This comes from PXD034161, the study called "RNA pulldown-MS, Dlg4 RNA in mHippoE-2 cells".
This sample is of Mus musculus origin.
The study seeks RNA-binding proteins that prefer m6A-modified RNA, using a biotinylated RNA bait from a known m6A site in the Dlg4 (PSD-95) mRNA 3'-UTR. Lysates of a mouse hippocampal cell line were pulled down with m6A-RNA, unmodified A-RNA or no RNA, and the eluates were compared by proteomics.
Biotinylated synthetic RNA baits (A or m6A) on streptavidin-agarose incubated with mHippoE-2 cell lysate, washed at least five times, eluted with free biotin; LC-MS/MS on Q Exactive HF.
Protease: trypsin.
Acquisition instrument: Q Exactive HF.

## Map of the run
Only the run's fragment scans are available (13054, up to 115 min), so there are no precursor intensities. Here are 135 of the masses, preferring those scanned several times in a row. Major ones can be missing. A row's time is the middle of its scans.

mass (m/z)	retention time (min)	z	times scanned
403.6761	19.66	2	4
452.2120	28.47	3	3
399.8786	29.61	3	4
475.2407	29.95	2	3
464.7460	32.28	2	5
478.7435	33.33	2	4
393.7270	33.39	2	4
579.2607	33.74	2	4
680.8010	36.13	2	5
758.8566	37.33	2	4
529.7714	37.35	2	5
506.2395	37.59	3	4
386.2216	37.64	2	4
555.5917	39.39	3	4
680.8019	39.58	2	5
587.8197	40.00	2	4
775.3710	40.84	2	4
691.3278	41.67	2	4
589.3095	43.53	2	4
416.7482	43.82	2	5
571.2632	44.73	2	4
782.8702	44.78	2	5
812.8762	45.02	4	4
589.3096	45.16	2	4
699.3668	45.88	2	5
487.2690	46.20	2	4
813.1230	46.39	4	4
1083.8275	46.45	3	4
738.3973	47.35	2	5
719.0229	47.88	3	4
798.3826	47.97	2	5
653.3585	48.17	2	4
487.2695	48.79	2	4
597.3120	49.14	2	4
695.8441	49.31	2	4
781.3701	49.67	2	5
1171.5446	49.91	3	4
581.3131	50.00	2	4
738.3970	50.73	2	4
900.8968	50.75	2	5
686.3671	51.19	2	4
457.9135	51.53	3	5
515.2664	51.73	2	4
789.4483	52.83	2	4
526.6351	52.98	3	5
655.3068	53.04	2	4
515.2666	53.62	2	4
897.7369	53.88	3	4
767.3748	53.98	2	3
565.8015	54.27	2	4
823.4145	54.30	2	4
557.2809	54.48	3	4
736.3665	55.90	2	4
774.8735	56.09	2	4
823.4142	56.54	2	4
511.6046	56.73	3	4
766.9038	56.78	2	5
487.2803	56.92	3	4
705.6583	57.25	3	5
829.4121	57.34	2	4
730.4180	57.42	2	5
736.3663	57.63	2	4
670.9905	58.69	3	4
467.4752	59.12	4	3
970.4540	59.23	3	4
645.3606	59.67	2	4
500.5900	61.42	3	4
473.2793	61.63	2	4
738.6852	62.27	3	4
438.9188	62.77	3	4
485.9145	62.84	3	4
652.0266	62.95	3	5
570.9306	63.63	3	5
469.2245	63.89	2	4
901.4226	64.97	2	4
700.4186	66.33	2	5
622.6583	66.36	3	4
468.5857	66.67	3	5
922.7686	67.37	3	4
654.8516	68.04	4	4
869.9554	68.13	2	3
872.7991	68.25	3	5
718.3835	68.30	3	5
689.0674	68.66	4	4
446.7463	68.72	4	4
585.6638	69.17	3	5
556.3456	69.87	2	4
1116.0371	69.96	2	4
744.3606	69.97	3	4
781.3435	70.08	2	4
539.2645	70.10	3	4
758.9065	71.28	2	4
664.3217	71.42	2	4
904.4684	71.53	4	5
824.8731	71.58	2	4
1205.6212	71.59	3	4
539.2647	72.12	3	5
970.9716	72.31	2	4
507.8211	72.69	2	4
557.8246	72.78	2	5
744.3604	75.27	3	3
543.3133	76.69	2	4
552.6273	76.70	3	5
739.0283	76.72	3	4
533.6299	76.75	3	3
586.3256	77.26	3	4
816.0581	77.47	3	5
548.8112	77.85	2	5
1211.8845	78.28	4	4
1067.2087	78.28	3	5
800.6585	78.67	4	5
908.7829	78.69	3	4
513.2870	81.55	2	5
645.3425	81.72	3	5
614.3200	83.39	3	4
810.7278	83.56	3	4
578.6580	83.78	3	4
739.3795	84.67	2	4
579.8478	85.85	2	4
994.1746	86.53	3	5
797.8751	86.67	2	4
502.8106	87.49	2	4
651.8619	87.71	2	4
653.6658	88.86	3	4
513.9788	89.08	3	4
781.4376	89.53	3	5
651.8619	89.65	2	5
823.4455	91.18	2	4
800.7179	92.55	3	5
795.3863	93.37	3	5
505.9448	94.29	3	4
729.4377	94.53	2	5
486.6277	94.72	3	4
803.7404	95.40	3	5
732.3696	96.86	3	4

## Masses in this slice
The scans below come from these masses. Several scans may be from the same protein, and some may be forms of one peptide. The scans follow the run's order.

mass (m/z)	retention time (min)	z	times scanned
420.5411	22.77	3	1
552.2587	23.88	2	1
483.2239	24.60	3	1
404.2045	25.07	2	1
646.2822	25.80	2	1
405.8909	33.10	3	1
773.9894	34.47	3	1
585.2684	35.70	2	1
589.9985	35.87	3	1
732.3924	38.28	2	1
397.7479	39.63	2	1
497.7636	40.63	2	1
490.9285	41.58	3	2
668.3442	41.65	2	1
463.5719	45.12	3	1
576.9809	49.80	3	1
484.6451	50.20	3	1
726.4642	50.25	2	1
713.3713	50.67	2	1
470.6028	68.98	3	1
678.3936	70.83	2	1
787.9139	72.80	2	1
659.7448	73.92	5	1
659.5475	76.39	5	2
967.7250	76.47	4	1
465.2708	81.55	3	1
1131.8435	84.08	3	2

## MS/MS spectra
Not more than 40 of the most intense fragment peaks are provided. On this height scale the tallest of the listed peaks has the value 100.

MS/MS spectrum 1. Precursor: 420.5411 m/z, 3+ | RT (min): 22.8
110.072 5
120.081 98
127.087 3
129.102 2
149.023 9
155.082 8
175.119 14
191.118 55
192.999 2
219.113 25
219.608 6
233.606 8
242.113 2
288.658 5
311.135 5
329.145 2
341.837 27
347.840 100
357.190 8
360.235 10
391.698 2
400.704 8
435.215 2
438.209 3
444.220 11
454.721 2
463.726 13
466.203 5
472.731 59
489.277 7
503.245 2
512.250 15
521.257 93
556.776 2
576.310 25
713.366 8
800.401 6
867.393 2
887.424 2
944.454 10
Peak identities:
m/z 175.119: y(1)
m/z 360.235: y(3)
m/z 489.277: y(4)
m/z 576.310: y(5)
m/z 288.658: y(5)^2
m/z 713.366: y(6)
m/z 357.190: y(6)^2
m/z 800.401: y(7)
m/z 400.704: y(7)^2
m/z 887.424: y(8)
m/z 444.220: y(8)^2
m/z 944.454: y(9)
m/z 472.731: y(9)^2
m/z 521.257: y(10)^2
m/z 347.840: y(10)^3
m/z 556.776: y(11)^2
m/z 219.113: b(2)
m/z 391.698: y(7)-H2O^2
m/z 435.215: y(8)-H2O^2
m/z 463.726: y(9)-H2O^2
m/z 512.250: y(10)-H2O^2
m/z 191.118: a(2)
m/z 127.087: PG-CO internal
m/z 155.082: PG internal
m/z 242.113: PGS internal
m/z 329.145: PGSS internal
m/z 466.203: PGSSH internal
m/z 110.072: imm. H
m/z 120.081: imm. F
Proposed sequence: FAPGSSHSEGKR 0.99

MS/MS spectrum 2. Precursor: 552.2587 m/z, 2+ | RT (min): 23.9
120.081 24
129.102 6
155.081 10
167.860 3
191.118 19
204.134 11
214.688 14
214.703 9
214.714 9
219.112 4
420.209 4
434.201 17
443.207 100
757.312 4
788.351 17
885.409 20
Relative to scan 1, the neutral mass is about 156.10 Da lighter. Recurring here: that scan's b(2). Shifted by that mass, divided by the ion's charge: scan 1's y(3) to 204.134 (y(2) here), y(5) to 420.209 (y(4) here), y(9) to 788.351 (y(8) here), y(10)^2 to 443.207 (y(9)^2 here).
Peak identities:
m/z 204.134: y(2)
m/z 420.209: y(4)
m/z 788.351: y(8)
m/z 885.409: y(9)
m/z 443.207: y(9)^2
m/z 219.112: b(2)
m/z 129.102: y(1)-H2O
m/z 434.201: y(9)-H2O^2
m/z 191.118: a(2)
m/z 155.081: PG internal
m/z 120.081: imm. F
Proposed sequence: FAPGSSHSEGK 0.90

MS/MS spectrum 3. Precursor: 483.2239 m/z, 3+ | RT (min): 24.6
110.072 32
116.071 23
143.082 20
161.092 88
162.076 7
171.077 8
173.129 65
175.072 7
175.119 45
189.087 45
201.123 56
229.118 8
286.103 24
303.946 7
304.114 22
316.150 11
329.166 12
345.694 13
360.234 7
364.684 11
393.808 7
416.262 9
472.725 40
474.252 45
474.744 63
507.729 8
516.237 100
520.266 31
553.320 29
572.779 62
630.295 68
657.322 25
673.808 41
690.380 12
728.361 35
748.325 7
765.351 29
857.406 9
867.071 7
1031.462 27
Peak identities:
m/z 175.119: y(1)
m/z 360.234: y(3)
m/z 520.266: y(4)
m/z 657.322: y(5)
m/z 329.166: y(5)^2
m/z 728.361: y(6)
m/z 364.684: y(6)^2
m/z 857.406: y(7)
m/z 472.725: y(8)^2
m/z 1031.462: y(9)
m/z 516.237: y(9)^2
m/z 572.779: y(10)^2
m/z 630.295: y(11)^2
m/z 673.808: y(12)^2
m/z 189.087: b(2)
m/z 304.114: b(3)
m/z 507.729: y(9)-NH3^2
m/z 171.077: b(2)-H2O
m/z 286.103: b(3)-H2O
m/z 161.092: a(2)
m/z 173.129: LS-CO internal
m/z 175.072: SS internal
m/z 201.123: LS internal
m/z 229.118: DL internal
m/z 316.150: SDL internal
m/z 110.072: imm. H
Proposed sequence: TSDLSSEAHC(+57.02)GKR 0.99

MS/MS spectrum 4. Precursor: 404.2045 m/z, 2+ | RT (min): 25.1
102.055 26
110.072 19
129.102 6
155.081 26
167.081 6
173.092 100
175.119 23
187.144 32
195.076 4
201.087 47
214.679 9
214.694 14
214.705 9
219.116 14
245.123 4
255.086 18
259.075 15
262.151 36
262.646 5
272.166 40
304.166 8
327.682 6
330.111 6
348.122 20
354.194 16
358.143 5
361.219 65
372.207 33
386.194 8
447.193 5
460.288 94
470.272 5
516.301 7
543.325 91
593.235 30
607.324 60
Peak identities:
m/z 175.119: y(1)
m/z 262.151: y(2)
m/z 361.219: y(3)
m/z 460.288: y(4)
m/z 607.324: y(5)
m/z 304.166: y(5)^2
m/z 201.087: b(2)
m/z 348.122: b(3)
m/z 447.193: b(4)
m/z 245.123: y(2)-NH3
m/z 543.325: y(5)-CH4SO
m/z 272.166: y(5)-CH4SO^2
m/z 330.111: b(3)-H2O
m/z 173.092: a(2)
m/z 372.207: p-CH4SO^2
m/z 102.055: imm. E
Proposed sequence: AEM(+15.99)VVSR 0.99

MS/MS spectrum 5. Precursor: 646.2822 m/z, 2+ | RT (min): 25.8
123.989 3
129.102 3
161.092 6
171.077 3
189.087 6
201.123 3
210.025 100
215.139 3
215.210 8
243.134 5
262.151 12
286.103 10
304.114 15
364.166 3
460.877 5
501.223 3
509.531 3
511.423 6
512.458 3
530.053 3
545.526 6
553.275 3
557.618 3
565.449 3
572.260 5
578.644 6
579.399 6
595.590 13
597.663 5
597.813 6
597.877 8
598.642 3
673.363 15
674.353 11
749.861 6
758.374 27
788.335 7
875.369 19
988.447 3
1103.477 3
Against scan 3, the neutral mass is about 156.10 Da lighter. Recurring here: scan 3's b(2) and b(3). Moved by the same mass: that scan's y(4) to 364.166 (y(3) here), y(5) to 501.223 (y(4) here), y(6) to 572.260 (y(5) here), y(9) to 875.369 (y(8) here).
Peak identities:
m/z 364.166: y(3)
m/z 501.223: y(4)
m/z 572.260: y(5)
m/z 788.335: y(7)
m/z 875.369: y(8)
m/z 988.447: y(9)
m/z 1103.477: y(10)
m/z 189.087: b(2)
m/z 304.114: b(3)
m/z 129.102: y(1)-H2O
m/z 171.077: b(2)-H2O
m/z 286.103: b(3)-H2O
m/z 161.092: a(2)
Proposed sequence: TSDLSSEAHC(+57.02)GK 0.99

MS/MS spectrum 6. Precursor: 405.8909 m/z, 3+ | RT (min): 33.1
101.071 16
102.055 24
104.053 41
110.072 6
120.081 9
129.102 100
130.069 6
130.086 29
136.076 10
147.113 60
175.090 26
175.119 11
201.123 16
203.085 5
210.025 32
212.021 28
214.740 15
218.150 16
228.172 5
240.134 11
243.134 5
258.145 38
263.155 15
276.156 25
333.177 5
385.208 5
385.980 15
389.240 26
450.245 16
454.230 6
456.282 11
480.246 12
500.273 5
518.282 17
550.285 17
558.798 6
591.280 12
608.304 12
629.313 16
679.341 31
Peak identities:
m/z 147.113: y(1)
m/z 276.156: y(2)
m/z 389.240: y(3)
m/z 518.282: y(4)
m/z 558.798: y(9)^2
m/z 228.172: b(2)
m/z 456.282: b(4)
m/z 129.102: y(1)-H2O
m/z 130.086: y(1)-NH3
m/z 258.145: y(2)-H2O
m/z 130.069: y(2)-NH3^2
m/z 500.273: y(4)-H2O
m/z 629.313: y(5)-NH3
m/z 550.285: y(9)-NH3^2
m/z 101.071: imm. Q
m/z 102.055: imm. E
Proposed sequence: VKDLNQEIEK 0.99

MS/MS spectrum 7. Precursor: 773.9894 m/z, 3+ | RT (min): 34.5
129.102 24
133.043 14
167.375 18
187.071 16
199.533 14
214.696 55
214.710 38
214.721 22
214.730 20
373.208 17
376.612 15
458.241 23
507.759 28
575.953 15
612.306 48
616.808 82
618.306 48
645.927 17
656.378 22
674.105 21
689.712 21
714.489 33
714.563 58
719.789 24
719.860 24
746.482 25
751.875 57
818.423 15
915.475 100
Peak identities:
m/z 373.208: y(3)
m/z 618.306: y(6)
m/z 818.423: y(8)
m/z 915.475: y(9)
m/z 458.241: y(9)^2
m/z 129.102: y(1)-H2O
m/z 133.043: imm. C(cam)
Proposed sequence: EDGHSESSTC(+57.02)GEEPSISGTPEK 0.60; else none of these 0.40

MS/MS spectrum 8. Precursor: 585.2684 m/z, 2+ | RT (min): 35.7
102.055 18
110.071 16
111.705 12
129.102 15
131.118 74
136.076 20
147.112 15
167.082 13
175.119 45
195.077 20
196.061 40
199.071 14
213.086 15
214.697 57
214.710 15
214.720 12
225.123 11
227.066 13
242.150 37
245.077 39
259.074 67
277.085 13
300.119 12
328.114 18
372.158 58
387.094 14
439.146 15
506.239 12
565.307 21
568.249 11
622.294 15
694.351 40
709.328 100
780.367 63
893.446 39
Peak identities:
m/z 175.119: y(1)
m/z 622.294: y(5)
m/z 709.328: y(6)
m/z 780.367: y(7)
m/z 893.446: y(8)
m/z 277.085: b(2)
m/z 213.086: b(2)-CH4SO
m/z 259.074: b(2)-H2O
m/z 372.158: b(3)-H2O
m/z 102.055: a(1)
Proposed sequence: EM(+15.99)LASC(+57.02)SSLR 0.99

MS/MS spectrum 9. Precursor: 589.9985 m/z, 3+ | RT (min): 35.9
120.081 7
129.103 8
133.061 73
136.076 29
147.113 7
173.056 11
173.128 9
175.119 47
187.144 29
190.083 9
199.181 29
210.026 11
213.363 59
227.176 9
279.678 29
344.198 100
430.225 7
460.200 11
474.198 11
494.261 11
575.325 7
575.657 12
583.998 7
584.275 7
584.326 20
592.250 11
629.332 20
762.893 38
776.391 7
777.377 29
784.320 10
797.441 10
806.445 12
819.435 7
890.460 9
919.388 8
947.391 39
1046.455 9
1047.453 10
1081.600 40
Peak identities:
m/z 175.119: y(1)
m/z 279.678: y(5)^2
m/z 344.198: y(6)^2
m/z 430.225: y(8)^2
m/z 629.332: y(12)^2
m/z 227.176: b(2)
m/z 1081.600: b(10)
m/z 797.441: b(15)^2
m/z 762.893: y(14)-NH3^2
m/z 819.435: y(15)-NH3^2
m/z 199.181: a(2)
m/z 583.998: p-H2O^3
m/z 584.326: p-NH3^3
m/z 173.056: GD internal
Proposed sequence: IIQRPVTTGDEGGLRR 0.90

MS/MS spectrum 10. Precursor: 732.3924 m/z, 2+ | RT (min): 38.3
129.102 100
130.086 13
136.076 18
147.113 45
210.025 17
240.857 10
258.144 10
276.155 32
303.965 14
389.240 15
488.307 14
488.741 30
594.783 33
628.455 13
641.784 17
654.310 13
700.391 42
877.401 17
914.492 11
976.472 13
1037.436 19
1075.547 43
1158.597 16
Peak identities:
m/z 147.113: y(1)
m/z 276.155: y(2)
m/z 389.240: y(3)
m/z 488.307: y(4)
m/z 877.401: b(9)
m/z 976.472: b(10)
m/z 488.741: b(10)^2
m/z 1075.547: b(11)
m/z 129.102: y(1)-H2O
m/z 130.086: y(1)-NH3
m/z 258.144: y(2)-H2O
m/z 1158.597: y(12)-CH4SO
m/z 700.391: p-CH4SO^2
Proposed sequence: KIM(+15.99)GGSGTEVVLEK 0.90

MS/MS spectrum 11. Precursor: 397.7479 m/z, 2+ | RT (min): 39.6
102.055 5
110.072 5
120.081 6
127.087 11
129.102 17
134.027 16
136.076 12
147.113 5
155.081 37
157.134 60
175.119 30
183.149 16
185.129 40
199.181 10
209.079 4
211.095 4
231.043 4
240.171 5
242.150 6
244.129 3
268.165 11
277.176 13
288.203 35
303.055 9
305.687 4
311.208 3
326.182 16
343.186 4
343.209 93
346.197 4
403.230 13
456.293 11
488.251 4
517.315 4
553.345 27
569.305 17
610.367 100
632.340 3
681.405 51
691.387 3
Peak identities:
m/z 175.119: y(1)
m/z 343.209: y(3)
m/z 456.293: y(4)
m/z 553.345: y(5)
m/z 277.176: y(5)^2
m/z 610.367: y(6)
m/z 305.687: y(6)^2
m/z 681.405: y(7)
m/z 185.129: b(2)
m/z 242.150: b(3)
m/z 326.182: y(3)-NH3
m/z 157.134: a(2)
m/z 127.087: GP-CO internal
m/z 155.081: GP internal
m/z 268.165: GPI internal
Proposed sequence: LAGPIPAR 0.90

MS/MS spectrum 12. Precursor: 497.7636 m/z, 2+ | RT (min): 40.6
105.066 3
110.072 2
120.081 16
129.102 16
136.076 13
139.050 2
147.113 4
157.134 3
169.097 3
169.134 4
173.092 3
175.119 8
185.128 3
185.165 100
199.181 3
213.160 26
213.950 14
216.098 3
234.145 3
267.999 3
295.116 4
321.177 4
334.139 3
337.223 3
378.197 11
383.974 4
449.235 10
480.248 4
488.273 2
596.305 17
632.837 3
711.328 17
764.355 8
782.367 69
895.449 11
Peak identities:
m/z 147.113: y(1)
m/z 234.145: y(2)
m/z 321.177: y(3)
m/z 378.197: y(4)
m/z 449.235: y(5)
m/z 596.305: y(6)
m/z 711.328: y(7)
m/z 782.367: y(8)
m/z 895.449: y(9)
m/z 213.160: b(2)
m/z 129.102: y(1)-H2O
m/z 764.355: y(8)-H2O
m/z 185.165: a(2)
m/z 157.134: IA-CO internal
m/z 185.128: IA internal
m/z 216.098: AGS internal
m/z 334.139: ADF internal
m/z 120.081: imm. F
Proposed sequence: VIADFAGSSK 0.99

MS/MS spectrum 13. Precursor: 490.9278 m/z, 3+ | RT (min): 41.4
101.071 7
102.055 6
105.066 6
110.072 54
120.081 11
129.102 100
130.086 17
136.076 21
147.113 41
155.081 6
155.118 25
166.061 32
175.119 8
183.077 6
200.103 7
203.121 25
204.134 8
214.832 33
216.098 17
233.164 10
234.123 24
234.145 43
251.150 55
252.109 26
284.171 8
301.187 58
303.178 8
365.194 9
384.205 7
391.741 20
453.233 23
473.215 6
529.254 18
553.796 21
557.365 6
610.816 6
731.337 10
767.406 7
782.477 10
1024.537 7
Peak identities:
m/z 147.113: y(1)
m/z 204.134: y(2)
m/z 301.187: y(3)
m/z 767.406: y(7)
m/z 384.205: y(7)^2
m/z 553.796: y(10)^2
m/z 610.816: y(11)^2
m/z 453.233: y(12)^3
m/z 251.150: b(2)
m/z 365.194: b(3)
m/z 529.254: b(9)^2
m/z 129.102: y(1)-H2O
m/z 130.086: y(1)-NH3
m/z 102.055: imm. E
m/z 110.072: imm. H
Proposed sequence: IHNPLEHSELPGK 0.99

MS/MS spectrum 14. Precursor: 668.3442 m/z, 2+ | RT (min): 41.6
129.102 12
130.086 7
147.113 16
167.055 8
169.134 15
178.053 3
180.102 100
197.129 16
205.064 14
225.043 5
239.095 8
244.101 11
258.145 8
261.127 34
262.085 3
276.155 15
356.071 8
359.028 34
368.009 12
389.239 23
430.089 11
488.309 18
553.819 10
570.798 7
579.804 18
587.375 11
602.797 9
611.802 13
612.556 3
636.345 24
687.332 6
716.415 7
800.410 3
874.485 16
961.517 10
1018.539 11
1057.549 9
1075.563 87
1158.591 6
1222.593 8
Compared with scan 10, the neutral mass is about 128.10 Da lighter. Recurring here: that scan's y(1), y(2), y(3) and y(4).
Peak identities:
m/z 147.113: y(1)
m/z 276.155: y(2)
m/z 389.239: y(3)
m/z 488.309: y(4)
m/z 587.375: y(5)
m/z 716.415: y(6)
m/z 874.485: y(8)
m/z 961.517: y(9)
m/z 1018.539: y(10)
m/z 1075.563: y(11)
m/z 1222.593: y(12)
m/z 611.802: y(12)^2
m/z 261.127: b(2)
m/z 129.102: y(1)-H2O
m/z 130.086: y(1)-NH3
m/z 258.145: y(2)-H2O
m/z 1057.549: y(11)-H2O
m/z 1158.591: y(12)-CH4SO
m/z 579.804: y(12)-CH4SO^2
m/z 602.797: y(12)-H2O^2
m/z 197.129: b(2)-CH4SO
m/z 636.345: p-CH4SO^2
m/z 205.064: M(+15.99)G internal
m/z 262.085: M(+15.99)GG internal
Proposed sequence: IM(+15.99)GGSGTEVVLEK 0.99

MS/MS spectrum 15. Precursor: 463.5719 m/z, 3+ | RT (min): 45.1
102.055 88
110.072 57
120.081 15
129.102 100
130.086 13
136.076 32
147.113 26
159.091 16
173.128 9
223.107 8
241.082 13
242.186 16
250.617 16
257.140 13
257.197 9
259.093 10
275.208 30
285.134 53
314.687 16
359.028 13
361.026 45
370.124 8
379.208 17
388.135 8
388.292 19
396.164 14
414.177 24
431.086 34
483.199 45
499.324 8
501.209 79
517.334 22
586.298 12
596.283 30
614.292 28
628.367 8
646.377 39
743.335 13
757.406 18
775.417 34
Peak identities:
m/z 147.113: y(1)
m/z 275.208: y(2)
m/z 388.292: y(3)
m/z 517.334: y(4)
m/z 646.377: y(5)
m/z 775.417: y(6)
m/z 285.134: b(2)
m/z 414.177: b(3)
m/z 501.209: b(4)
m/z 614.292: b(5)
m/z 743.335: b(6)
m/z 129.102: y(1)-H2O
m/z 130.086: y(1)-NH3
m/z 257.197: y(2)-H2O
m/z 499.324: y(4)-H2O
m/z 628.367: y(5)-H2O
m/z 314.687: y(5)-H2O^2
m/z 757.406: y(6)-H2O
m/z 379.208: y(6)-H2O^2
m/z 396.164: b(3)-H2O
m/z 483.199: b(4)-H2O
m/z 596.283: b(5)-H2O
m/z 257.140: a(2)
m/z 586.298: a(5)
m/z 241.082: EE-H2O internal
m/z 242.186: LK internal
m/z 259.093: EE internal
m/z 370.124: EEE-H2O internal
m/z 388.135: EEE internal
m/z 102.055: imm. E
m/z 110.072: imm. H
m/z 120.081: imm. F
Proposed sequence: HFESLEEELKK 0.99

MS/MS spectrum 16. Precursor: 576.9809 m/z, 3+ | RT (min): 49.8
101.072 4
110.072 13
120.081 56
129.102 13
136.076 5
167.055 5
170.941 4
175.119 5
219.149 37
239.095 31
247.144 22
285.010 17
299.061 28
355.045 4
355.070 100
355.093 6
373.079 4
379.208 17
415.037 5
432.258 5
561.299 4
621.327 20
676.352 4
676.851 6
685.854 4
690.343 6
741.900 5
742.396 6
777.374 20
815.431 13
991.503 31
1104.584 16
Peak identities:
m/z 432.258: y(3)
m/z 561.299: y(4)
m/z 690.343: y(5)
m/z 777.374: y(6)
m/z 991.503: y(8)
m/z 1104.584: y(9)
m/z 621.327: y(10)^2
m/z 741.900: y(12)^2
m/z 815.431: y(13)^2
m/z 247.144: b(2)
m/z 129.102: y(1)-H2O
m/z 676.352: y(11)-H2O^2
m/z 219.149: a(2)
m/z 379.208: IQH internal
m/z 101.072: imm. Q
m/z 110.072: imm. H
m/z 120.081: imm. F
m/z 676.851: y(11)-H2O^2 iso1
m/z 742.396: y(12)^2 iso1
Proposed sequence: VFIQHITLSEEERK 0.99

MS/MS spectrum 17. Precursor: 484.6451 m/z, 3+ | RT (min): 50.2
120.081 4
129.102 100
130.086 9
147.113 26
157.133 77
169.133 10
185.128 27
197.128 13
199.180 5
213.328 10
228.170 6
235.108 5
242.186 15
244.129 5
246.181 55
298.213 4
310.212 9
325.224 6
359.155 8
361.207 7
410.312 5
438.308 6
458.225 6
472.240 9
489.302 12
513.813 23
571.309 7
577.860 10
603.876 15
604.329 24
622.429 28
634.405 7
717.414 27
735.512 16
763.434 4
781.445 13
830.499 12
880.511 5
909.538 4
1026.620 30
Peak identities:
m/z 147.113: y(1)
m/z 246.181: y(2)
m/z 361.207: y(3)
m/z 489.302: y(4)
m/z 604.329: y(5)
m/z 717.414: y(6)
m/z 830.499: y(7)
m/z 1026.620: y(9)
m/z 513.813: y(9)^2
m/z 577.860: y(10)^2
m/z 634.405: y(11)^2
m/z 185.128: b(2)
m/z 298.213: b(3)
m/z 622.429: b(6)
m/z 735.512: b(7)
m/z 603.876: b(11)^2
m/z 129.102: y(1)-H2O
m/z 130.086: y(1)-NH3
m/z 228.170: y(2)-H2O
m/z 157.133: a(2)
m/z 169.133: PV-CO internal
m/z 197.128: PV internal
m/z 242.186: IK internal
m/z 244.129: DK internal
m/z 310.212: PVI internal
m/z 325.224: KPV internal
m/z 359.155: DKD internal
m/z 438.308: IKPV internal
m/z 458.225: DKDV internal
m/z 472.240: IDKD internal
Proposed sequence: AIIKPVIIDKDVK 0.99

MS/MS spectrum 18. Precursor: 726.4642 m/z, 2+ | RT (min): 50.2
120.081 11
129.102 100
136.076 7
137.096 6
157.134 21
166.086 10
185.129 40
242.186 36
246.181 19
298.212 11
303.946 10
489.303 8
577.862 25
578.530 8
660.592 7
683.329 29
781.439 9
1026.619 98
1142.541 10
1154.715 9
The same neutral mass as scan 17, in a different charge state and at about the same time. The peaks in common include that scan's b(2), b(3), y(2), y(4), y(9) and y(10)^2.
Peak identities:
m/z 246.181: y(2)
m/z 489.303: y(4)
m/z 1026.619: y(9)
m/z 1154.715: y(10)
m/z 577.862: y(10)^2
m/z 185.129: b(2)
m/z 298.212: b(3)
m/z 129.102: y(1)-H2O
m/z 157.134: a(2)
m/z 242.186: IK internal
Proposed sequence: AIIKPVIIDKDVK 0.90

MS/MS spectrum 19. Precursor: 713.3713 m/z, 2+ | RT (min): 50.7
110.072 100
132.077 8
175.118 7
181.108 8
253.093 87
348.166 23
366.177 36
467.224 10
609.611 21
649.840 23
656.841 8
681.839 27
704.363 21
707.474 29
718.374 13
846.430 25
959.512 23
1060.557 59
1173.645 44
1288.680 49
Peak identities:
m/z 175.118: y(1)
m/z 718.374: y(6)
m/z 846.430: y(7)
m/z 959.512: y(8)
m/z 1060.557: y(9)
m/z 1173.645: y(10)
m/z 1288.680: y(11)
m/z 253.093: b(2)
m/z 366.177: b(3)
m/z 467.224: b(4)
m/z 348.166: b(3)-H2O
m/z 704.363: p-H2O^2
m/z 110.072: imm. H
Proposed sequence: HDITLQLTEAER 0.99

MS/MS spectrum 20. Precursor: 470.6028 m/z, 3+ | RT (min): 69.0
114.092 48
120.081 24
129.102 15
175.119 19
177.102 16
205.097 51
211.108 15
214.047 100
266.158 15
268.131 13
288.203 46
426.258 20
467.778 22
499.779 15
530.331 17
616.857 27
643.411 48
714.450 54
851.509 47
Peak identities:
m/z 175.119: y(1)
m/z 288.203: y(2)
m/z 530.331: y(4)
m/z 643.411: y(5)
m/z 714.450: y(6)
m/z 851.509: y(7)
m/z 426.258: y(7)^2
m/z 499.779: y(8)^2
m/z 467.778: y(8)-CH4SO^2
m/z 211.108: b(2)-NH3
Proposed sequence: INALM(+15.99)HALIELR 0.99

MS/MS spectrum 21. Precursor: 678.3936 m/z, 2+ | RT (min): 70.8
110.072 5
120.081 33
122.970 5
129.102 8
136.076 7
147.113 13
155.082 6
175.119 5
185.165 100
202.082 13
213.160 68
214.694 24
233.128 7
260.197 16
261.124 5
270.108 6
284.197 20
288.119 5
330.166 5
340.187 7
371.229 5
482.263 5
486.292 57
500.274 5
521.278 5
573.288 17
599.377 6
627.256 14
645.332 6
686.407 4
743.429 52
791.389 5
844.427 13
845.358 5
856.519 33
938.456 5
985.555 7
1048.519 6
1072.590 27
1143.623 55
Peak identities:
m/z 147.113: y(1)
m/z 260.197: y(2)
m/z 486.292: y(4)
m/z 599.377: y(5)
m/z 686.407: y(6)
m/z 743.429: y(7)
m/z 856.519: y(8)
m/z 985.555: y(9)
m/z 1072.590: y(10)
m/z 1143.623: y(11)
m/z 213.160: b(2)
m/z 284.197: b(3)
m/z 371.229: b(4)
m/z 500.274: b(5)
m/z 129.102: y(1)-H2O
m/z 482.263: b(5)-H2O
m/z 185.165: a(2)
m/z 270.108: ASE-H2O internal
m/z 288.119: ASE internal
m/z 330.166: SEL internal
m/z 340.187: LPE internal
Proposed sequence: VIASELGSLPELK 0.99

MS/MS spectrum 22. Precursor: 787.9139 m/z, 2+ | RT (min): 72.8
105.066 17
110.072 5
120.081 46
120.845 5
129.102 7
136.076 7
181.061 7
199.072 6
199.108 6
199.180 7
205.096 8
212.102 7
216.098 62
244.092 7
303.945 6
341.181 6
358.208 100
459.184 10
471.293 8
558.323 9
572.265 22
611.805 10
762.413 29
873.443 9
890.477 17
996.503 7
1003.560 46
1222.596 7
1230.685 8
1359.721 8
Peak identities:
m/z 358.208: y(3)
m/z 471.293: y(4)
m/z 558.323: y(5)
m/z 762.413: y(7)
m/z 890.477: y(8)
m/z 1003.560: y(9)
m/z 1230.685: y(11)
m/z 1359.721: y(12)
m/z 216.098: b(2)
m/z 459.184: b(4)
m/z 572.265: b(5)
m/z 129.102: y(1)-H2O
m/z 341.181: y(3)-NH3
m/z 873.443: y(8)-NH3
m/z 199.072: b(2)-NH3
m/z 205.096: GF internal
m/z 212.102: PN internal
m/z 244.092: EN internal
m/z 120.081: imm. F
Proposed sequence: SQENILQGFSLPNK 0.99

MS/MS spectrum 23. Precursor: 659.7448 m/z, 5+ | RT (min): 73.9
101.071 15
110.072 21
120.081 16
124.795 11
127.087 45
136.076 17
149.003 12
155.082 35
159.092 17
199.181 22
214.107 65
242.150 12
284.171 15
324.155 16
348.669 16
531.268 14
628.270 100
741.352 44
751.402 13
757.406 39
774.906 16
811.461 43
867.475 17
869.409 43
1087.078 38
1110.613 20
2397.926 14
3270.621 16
Peak identities:
m/z 284.171: y(2)
m/z 1110.613: y(10)
m/z 774.906: y(14)^2
m/z 1087.078: y(20)^2
m/z 757.406: y(21)^3
m/z 628.270: b(6)
m/z 741.352: b(7)
m/z 869.409: b(8)
m/z 127.087: GP-CO internal
m/z 155.082: GP internal
m/z 242.150: IQ internal
m/z 324.155: PPE internal
m/z 101.071: imm. Q
m/z 110.072: imm. H
Proposed sequence: HTSTSNIQVGPPELTAISN(+0.98)HVSSPLELSIHK 0.85; else none of these 0.15

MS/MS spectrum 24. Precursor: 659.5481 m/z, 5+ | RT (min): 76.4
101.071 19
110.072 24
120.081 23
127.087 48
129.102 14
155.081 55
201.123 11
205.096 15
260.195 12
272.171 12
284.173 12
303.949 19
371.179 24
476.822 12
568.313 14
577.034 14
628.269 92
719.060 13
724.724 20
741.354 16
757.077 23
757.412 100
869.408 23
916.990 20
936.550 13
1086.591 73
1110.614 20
Against scan 23, this peptide measures about 0.98 Da lighter. Shared peaks include scan 23's b(6), b(7), b(8), y(2) and y(10). Shifted by that mass, divided by the ion's charge: that scan's y(20)^2 to 1086.591, y(21)^3 to 757.077.
Peak identities:
m/z 284.173: y(2)
m/z 936.550: y(8)
m/z 1110.614: y(10)
m/z 916.990: y(17)^2
m/z 1086.591: y(20)^2
m/z 724.724: y(20)^3
m/z 757.077: y(21)^3
m/z 628.269: b(6)
m/z 741.354: b(7)
m/z 371.179: b(7)^2
m/z 869.408: b(8)
m/z 129.102: y(1)-H2O
m/z 205.096: b(4)-H2O^2
m/z 127.087: GP-CO internal
m/z 155.081: GP internal
m/z 201.123: IS internal
m/z 101.071: imm. Q
m/z 110.072: imm. H
Proposed sequence: HTSTSNIQVGPPELTAISNHVSSPLELSIHK 0.90

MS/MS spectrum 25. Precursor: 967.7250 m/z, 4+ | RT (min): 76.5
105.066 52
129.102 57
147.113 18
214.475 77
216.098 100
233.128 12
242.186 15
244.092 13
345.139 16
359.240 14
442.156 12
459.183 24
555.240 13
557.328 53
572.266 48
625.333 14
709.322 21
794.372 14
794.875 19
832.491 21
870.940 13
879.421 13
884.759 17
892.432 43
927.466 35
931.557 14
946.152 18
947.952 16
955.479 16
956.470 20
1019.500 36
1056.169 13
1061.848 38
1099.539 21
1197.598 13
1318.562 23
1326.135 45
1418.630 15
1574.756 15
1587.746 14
Relative to scan 22, the neutral mass is about 2293.06 Da heavier. Shared peaks include scan 22's b(2), b(4) and b(5).
Peak identities:
m/z 359.240: y(3)
m/z 625.333: y(5)
m/z 927.466: y(8)
m/z 1318.562: y(11)
m/z 709.322: y(12)^2
m/z 1587.746: y(14)
m/z 794.372: y(14)^2
m/z 892.432: y(16)^2
m/z 956.470: y(17)^2
m/z 1326.135: y(24)^2
m/z 1061.848: y(29)^3
m/z 1099.539: y(30)^3
m/z 216.098: b(2)
m/z 345.139: b(3)
m/z 459.183: b(4)
m/z 572.266: b(5)
m/z 947.952: y(17)-NH3^2
m/z 442.156: b(4)-NH3
m/z 555.240: b(5)-NH3
m/z 244.092: EN internal
m/z 794.875: y(14)^2 iso1
Proposed sequence: SQENILQGFSLPNKEGVDQPVAVVM(+15.99)EDSSQHEALR 0.90

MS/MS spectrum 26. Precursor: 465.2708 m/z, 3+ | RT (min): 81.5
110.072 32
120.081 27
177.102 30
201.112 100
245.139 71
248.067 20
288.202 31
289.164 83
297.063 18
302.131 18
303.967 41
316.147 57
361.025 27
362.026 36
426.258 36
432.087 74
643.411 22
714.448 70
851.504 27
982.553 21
Compared with scan 20, this peptide measures about 16.00 Da lighter. Recurring here: that scan's y(2), y(5), y(6), y(7) and y(7)^2.
Peak identities:
m/z 288.202: y(2)
m/z 643.411: y(5)
m/z 714.448: y(6)
m/z 851.504: y(7)
m/z 426.258: y(7)^2
m/z 982.553: y(8)
m/z 110.072: imm. H
Proposed sequence: INALMHALIELR 0.90

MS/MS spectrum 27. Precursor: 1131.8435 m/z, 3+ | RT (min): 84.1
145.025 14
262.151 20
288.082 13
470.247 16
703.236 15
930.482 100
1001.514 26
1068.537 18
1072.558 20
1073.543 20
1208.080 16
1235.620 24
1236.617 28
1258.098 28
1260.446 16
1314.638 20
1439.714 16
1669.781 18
Peak identities: -
Proposed sequence: no reliable match

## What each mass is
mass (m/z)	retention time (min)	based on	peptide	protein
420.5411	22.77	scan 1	FAPGSSHSEGKR	Luzp1
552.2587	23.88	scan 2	FAPGSSHSEGK	Luzp1
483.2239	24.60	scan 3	TSDLSSEAHC(+57.02)GKR	Luzp1
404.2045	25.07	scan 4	AEM(+15.99)VVSR	Luzp1
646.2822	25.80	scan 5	TSDLSSEAHC(+57.02)GK	Luzp1
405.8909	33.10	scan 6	VKDLNQEIEK	Luzp1
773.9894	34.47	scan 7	EDGHSESSTC(+57.02)GEEPSISGTPEK (uncertain)	Hltf, if the peptide is right
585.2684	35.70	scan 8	EM(+15.99)LASC(+57.02)SSLR	Lars1
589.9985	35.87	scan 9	IIQRPVTTGDEGGLRR	Hltf
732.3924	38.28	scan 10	KIM(+15.99)GGSGTEVVLEK	Luzp1
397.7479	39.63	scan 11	LAGPIPAR	-
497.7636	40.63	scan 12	VIADFAGSSK	Aptx
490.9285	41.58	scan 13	IHNPLEHSELPGK	Luzp1
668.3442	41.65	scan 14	IM(+15.99)GGSGTEVVLEK	Luzp1
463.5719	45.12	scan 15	HFESLEEELKK	Luzp1
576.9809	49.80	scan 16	VFIQHITLSEEERK	Hltf
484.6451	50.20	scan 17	AIIKPVIIDKDVK	Luzp1
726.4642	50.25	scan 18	AIIKPVIIDKDVK	Luzp1
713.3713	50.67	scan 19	HDITLQLTEAER	Luzp1
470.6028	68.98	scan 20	INALM(+15.99)HALIELR	Hltf
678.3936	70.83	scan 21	VIASELGSLPELK	Lars1
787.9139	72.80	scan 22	SQENILQGFSLPNK	Luzp1
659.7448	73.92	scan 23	HTSTSNIQVGPPELTAISN(+0.98)HVSSPLELSIHK	Luzp1
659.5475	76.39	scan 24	HTSTSNIQVGPPELTAISNHVSSPLELSIHK	Luzp1
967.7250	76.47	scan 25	SQENILQGFSLPNKEGVDQPVAVVM(+15.99)EDSSQHEALR	Luzp1
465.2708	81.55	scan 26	INALMHALIELR	Hltf
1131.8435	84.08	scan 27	unknown	-

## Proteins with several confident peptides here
- Scans 1, 2, 3, 4, 5, 6, 10, 13, 14, 15, 17, 18, 19, 22, 23, 24 and 25: 15 peptides of Leucine zipper protein 1 (Luzp1, Q8R4U7). These scans cover residues 289-298, 305-315, 456-467, 531-543, 612-646, 755-781, 819-861, 871-877 and 1031-1043 of its 1068 residues.
- Scans 8 and 21: 2 peptides of Leucine--tRNA ligase, cytoplasmic (Lars1, Q8BMJ2). These scans cover residues 778-787 and 973-985 of its 1178 residues.
- Scans 9, 16, 20 and 26: 3 peptides of Helicase-like transcription factor (Hltf, Q6PCN7). These scans cover residues 611-626, 657-670 and 829-840 of its 1003 residues. Scan 7 may belong here too.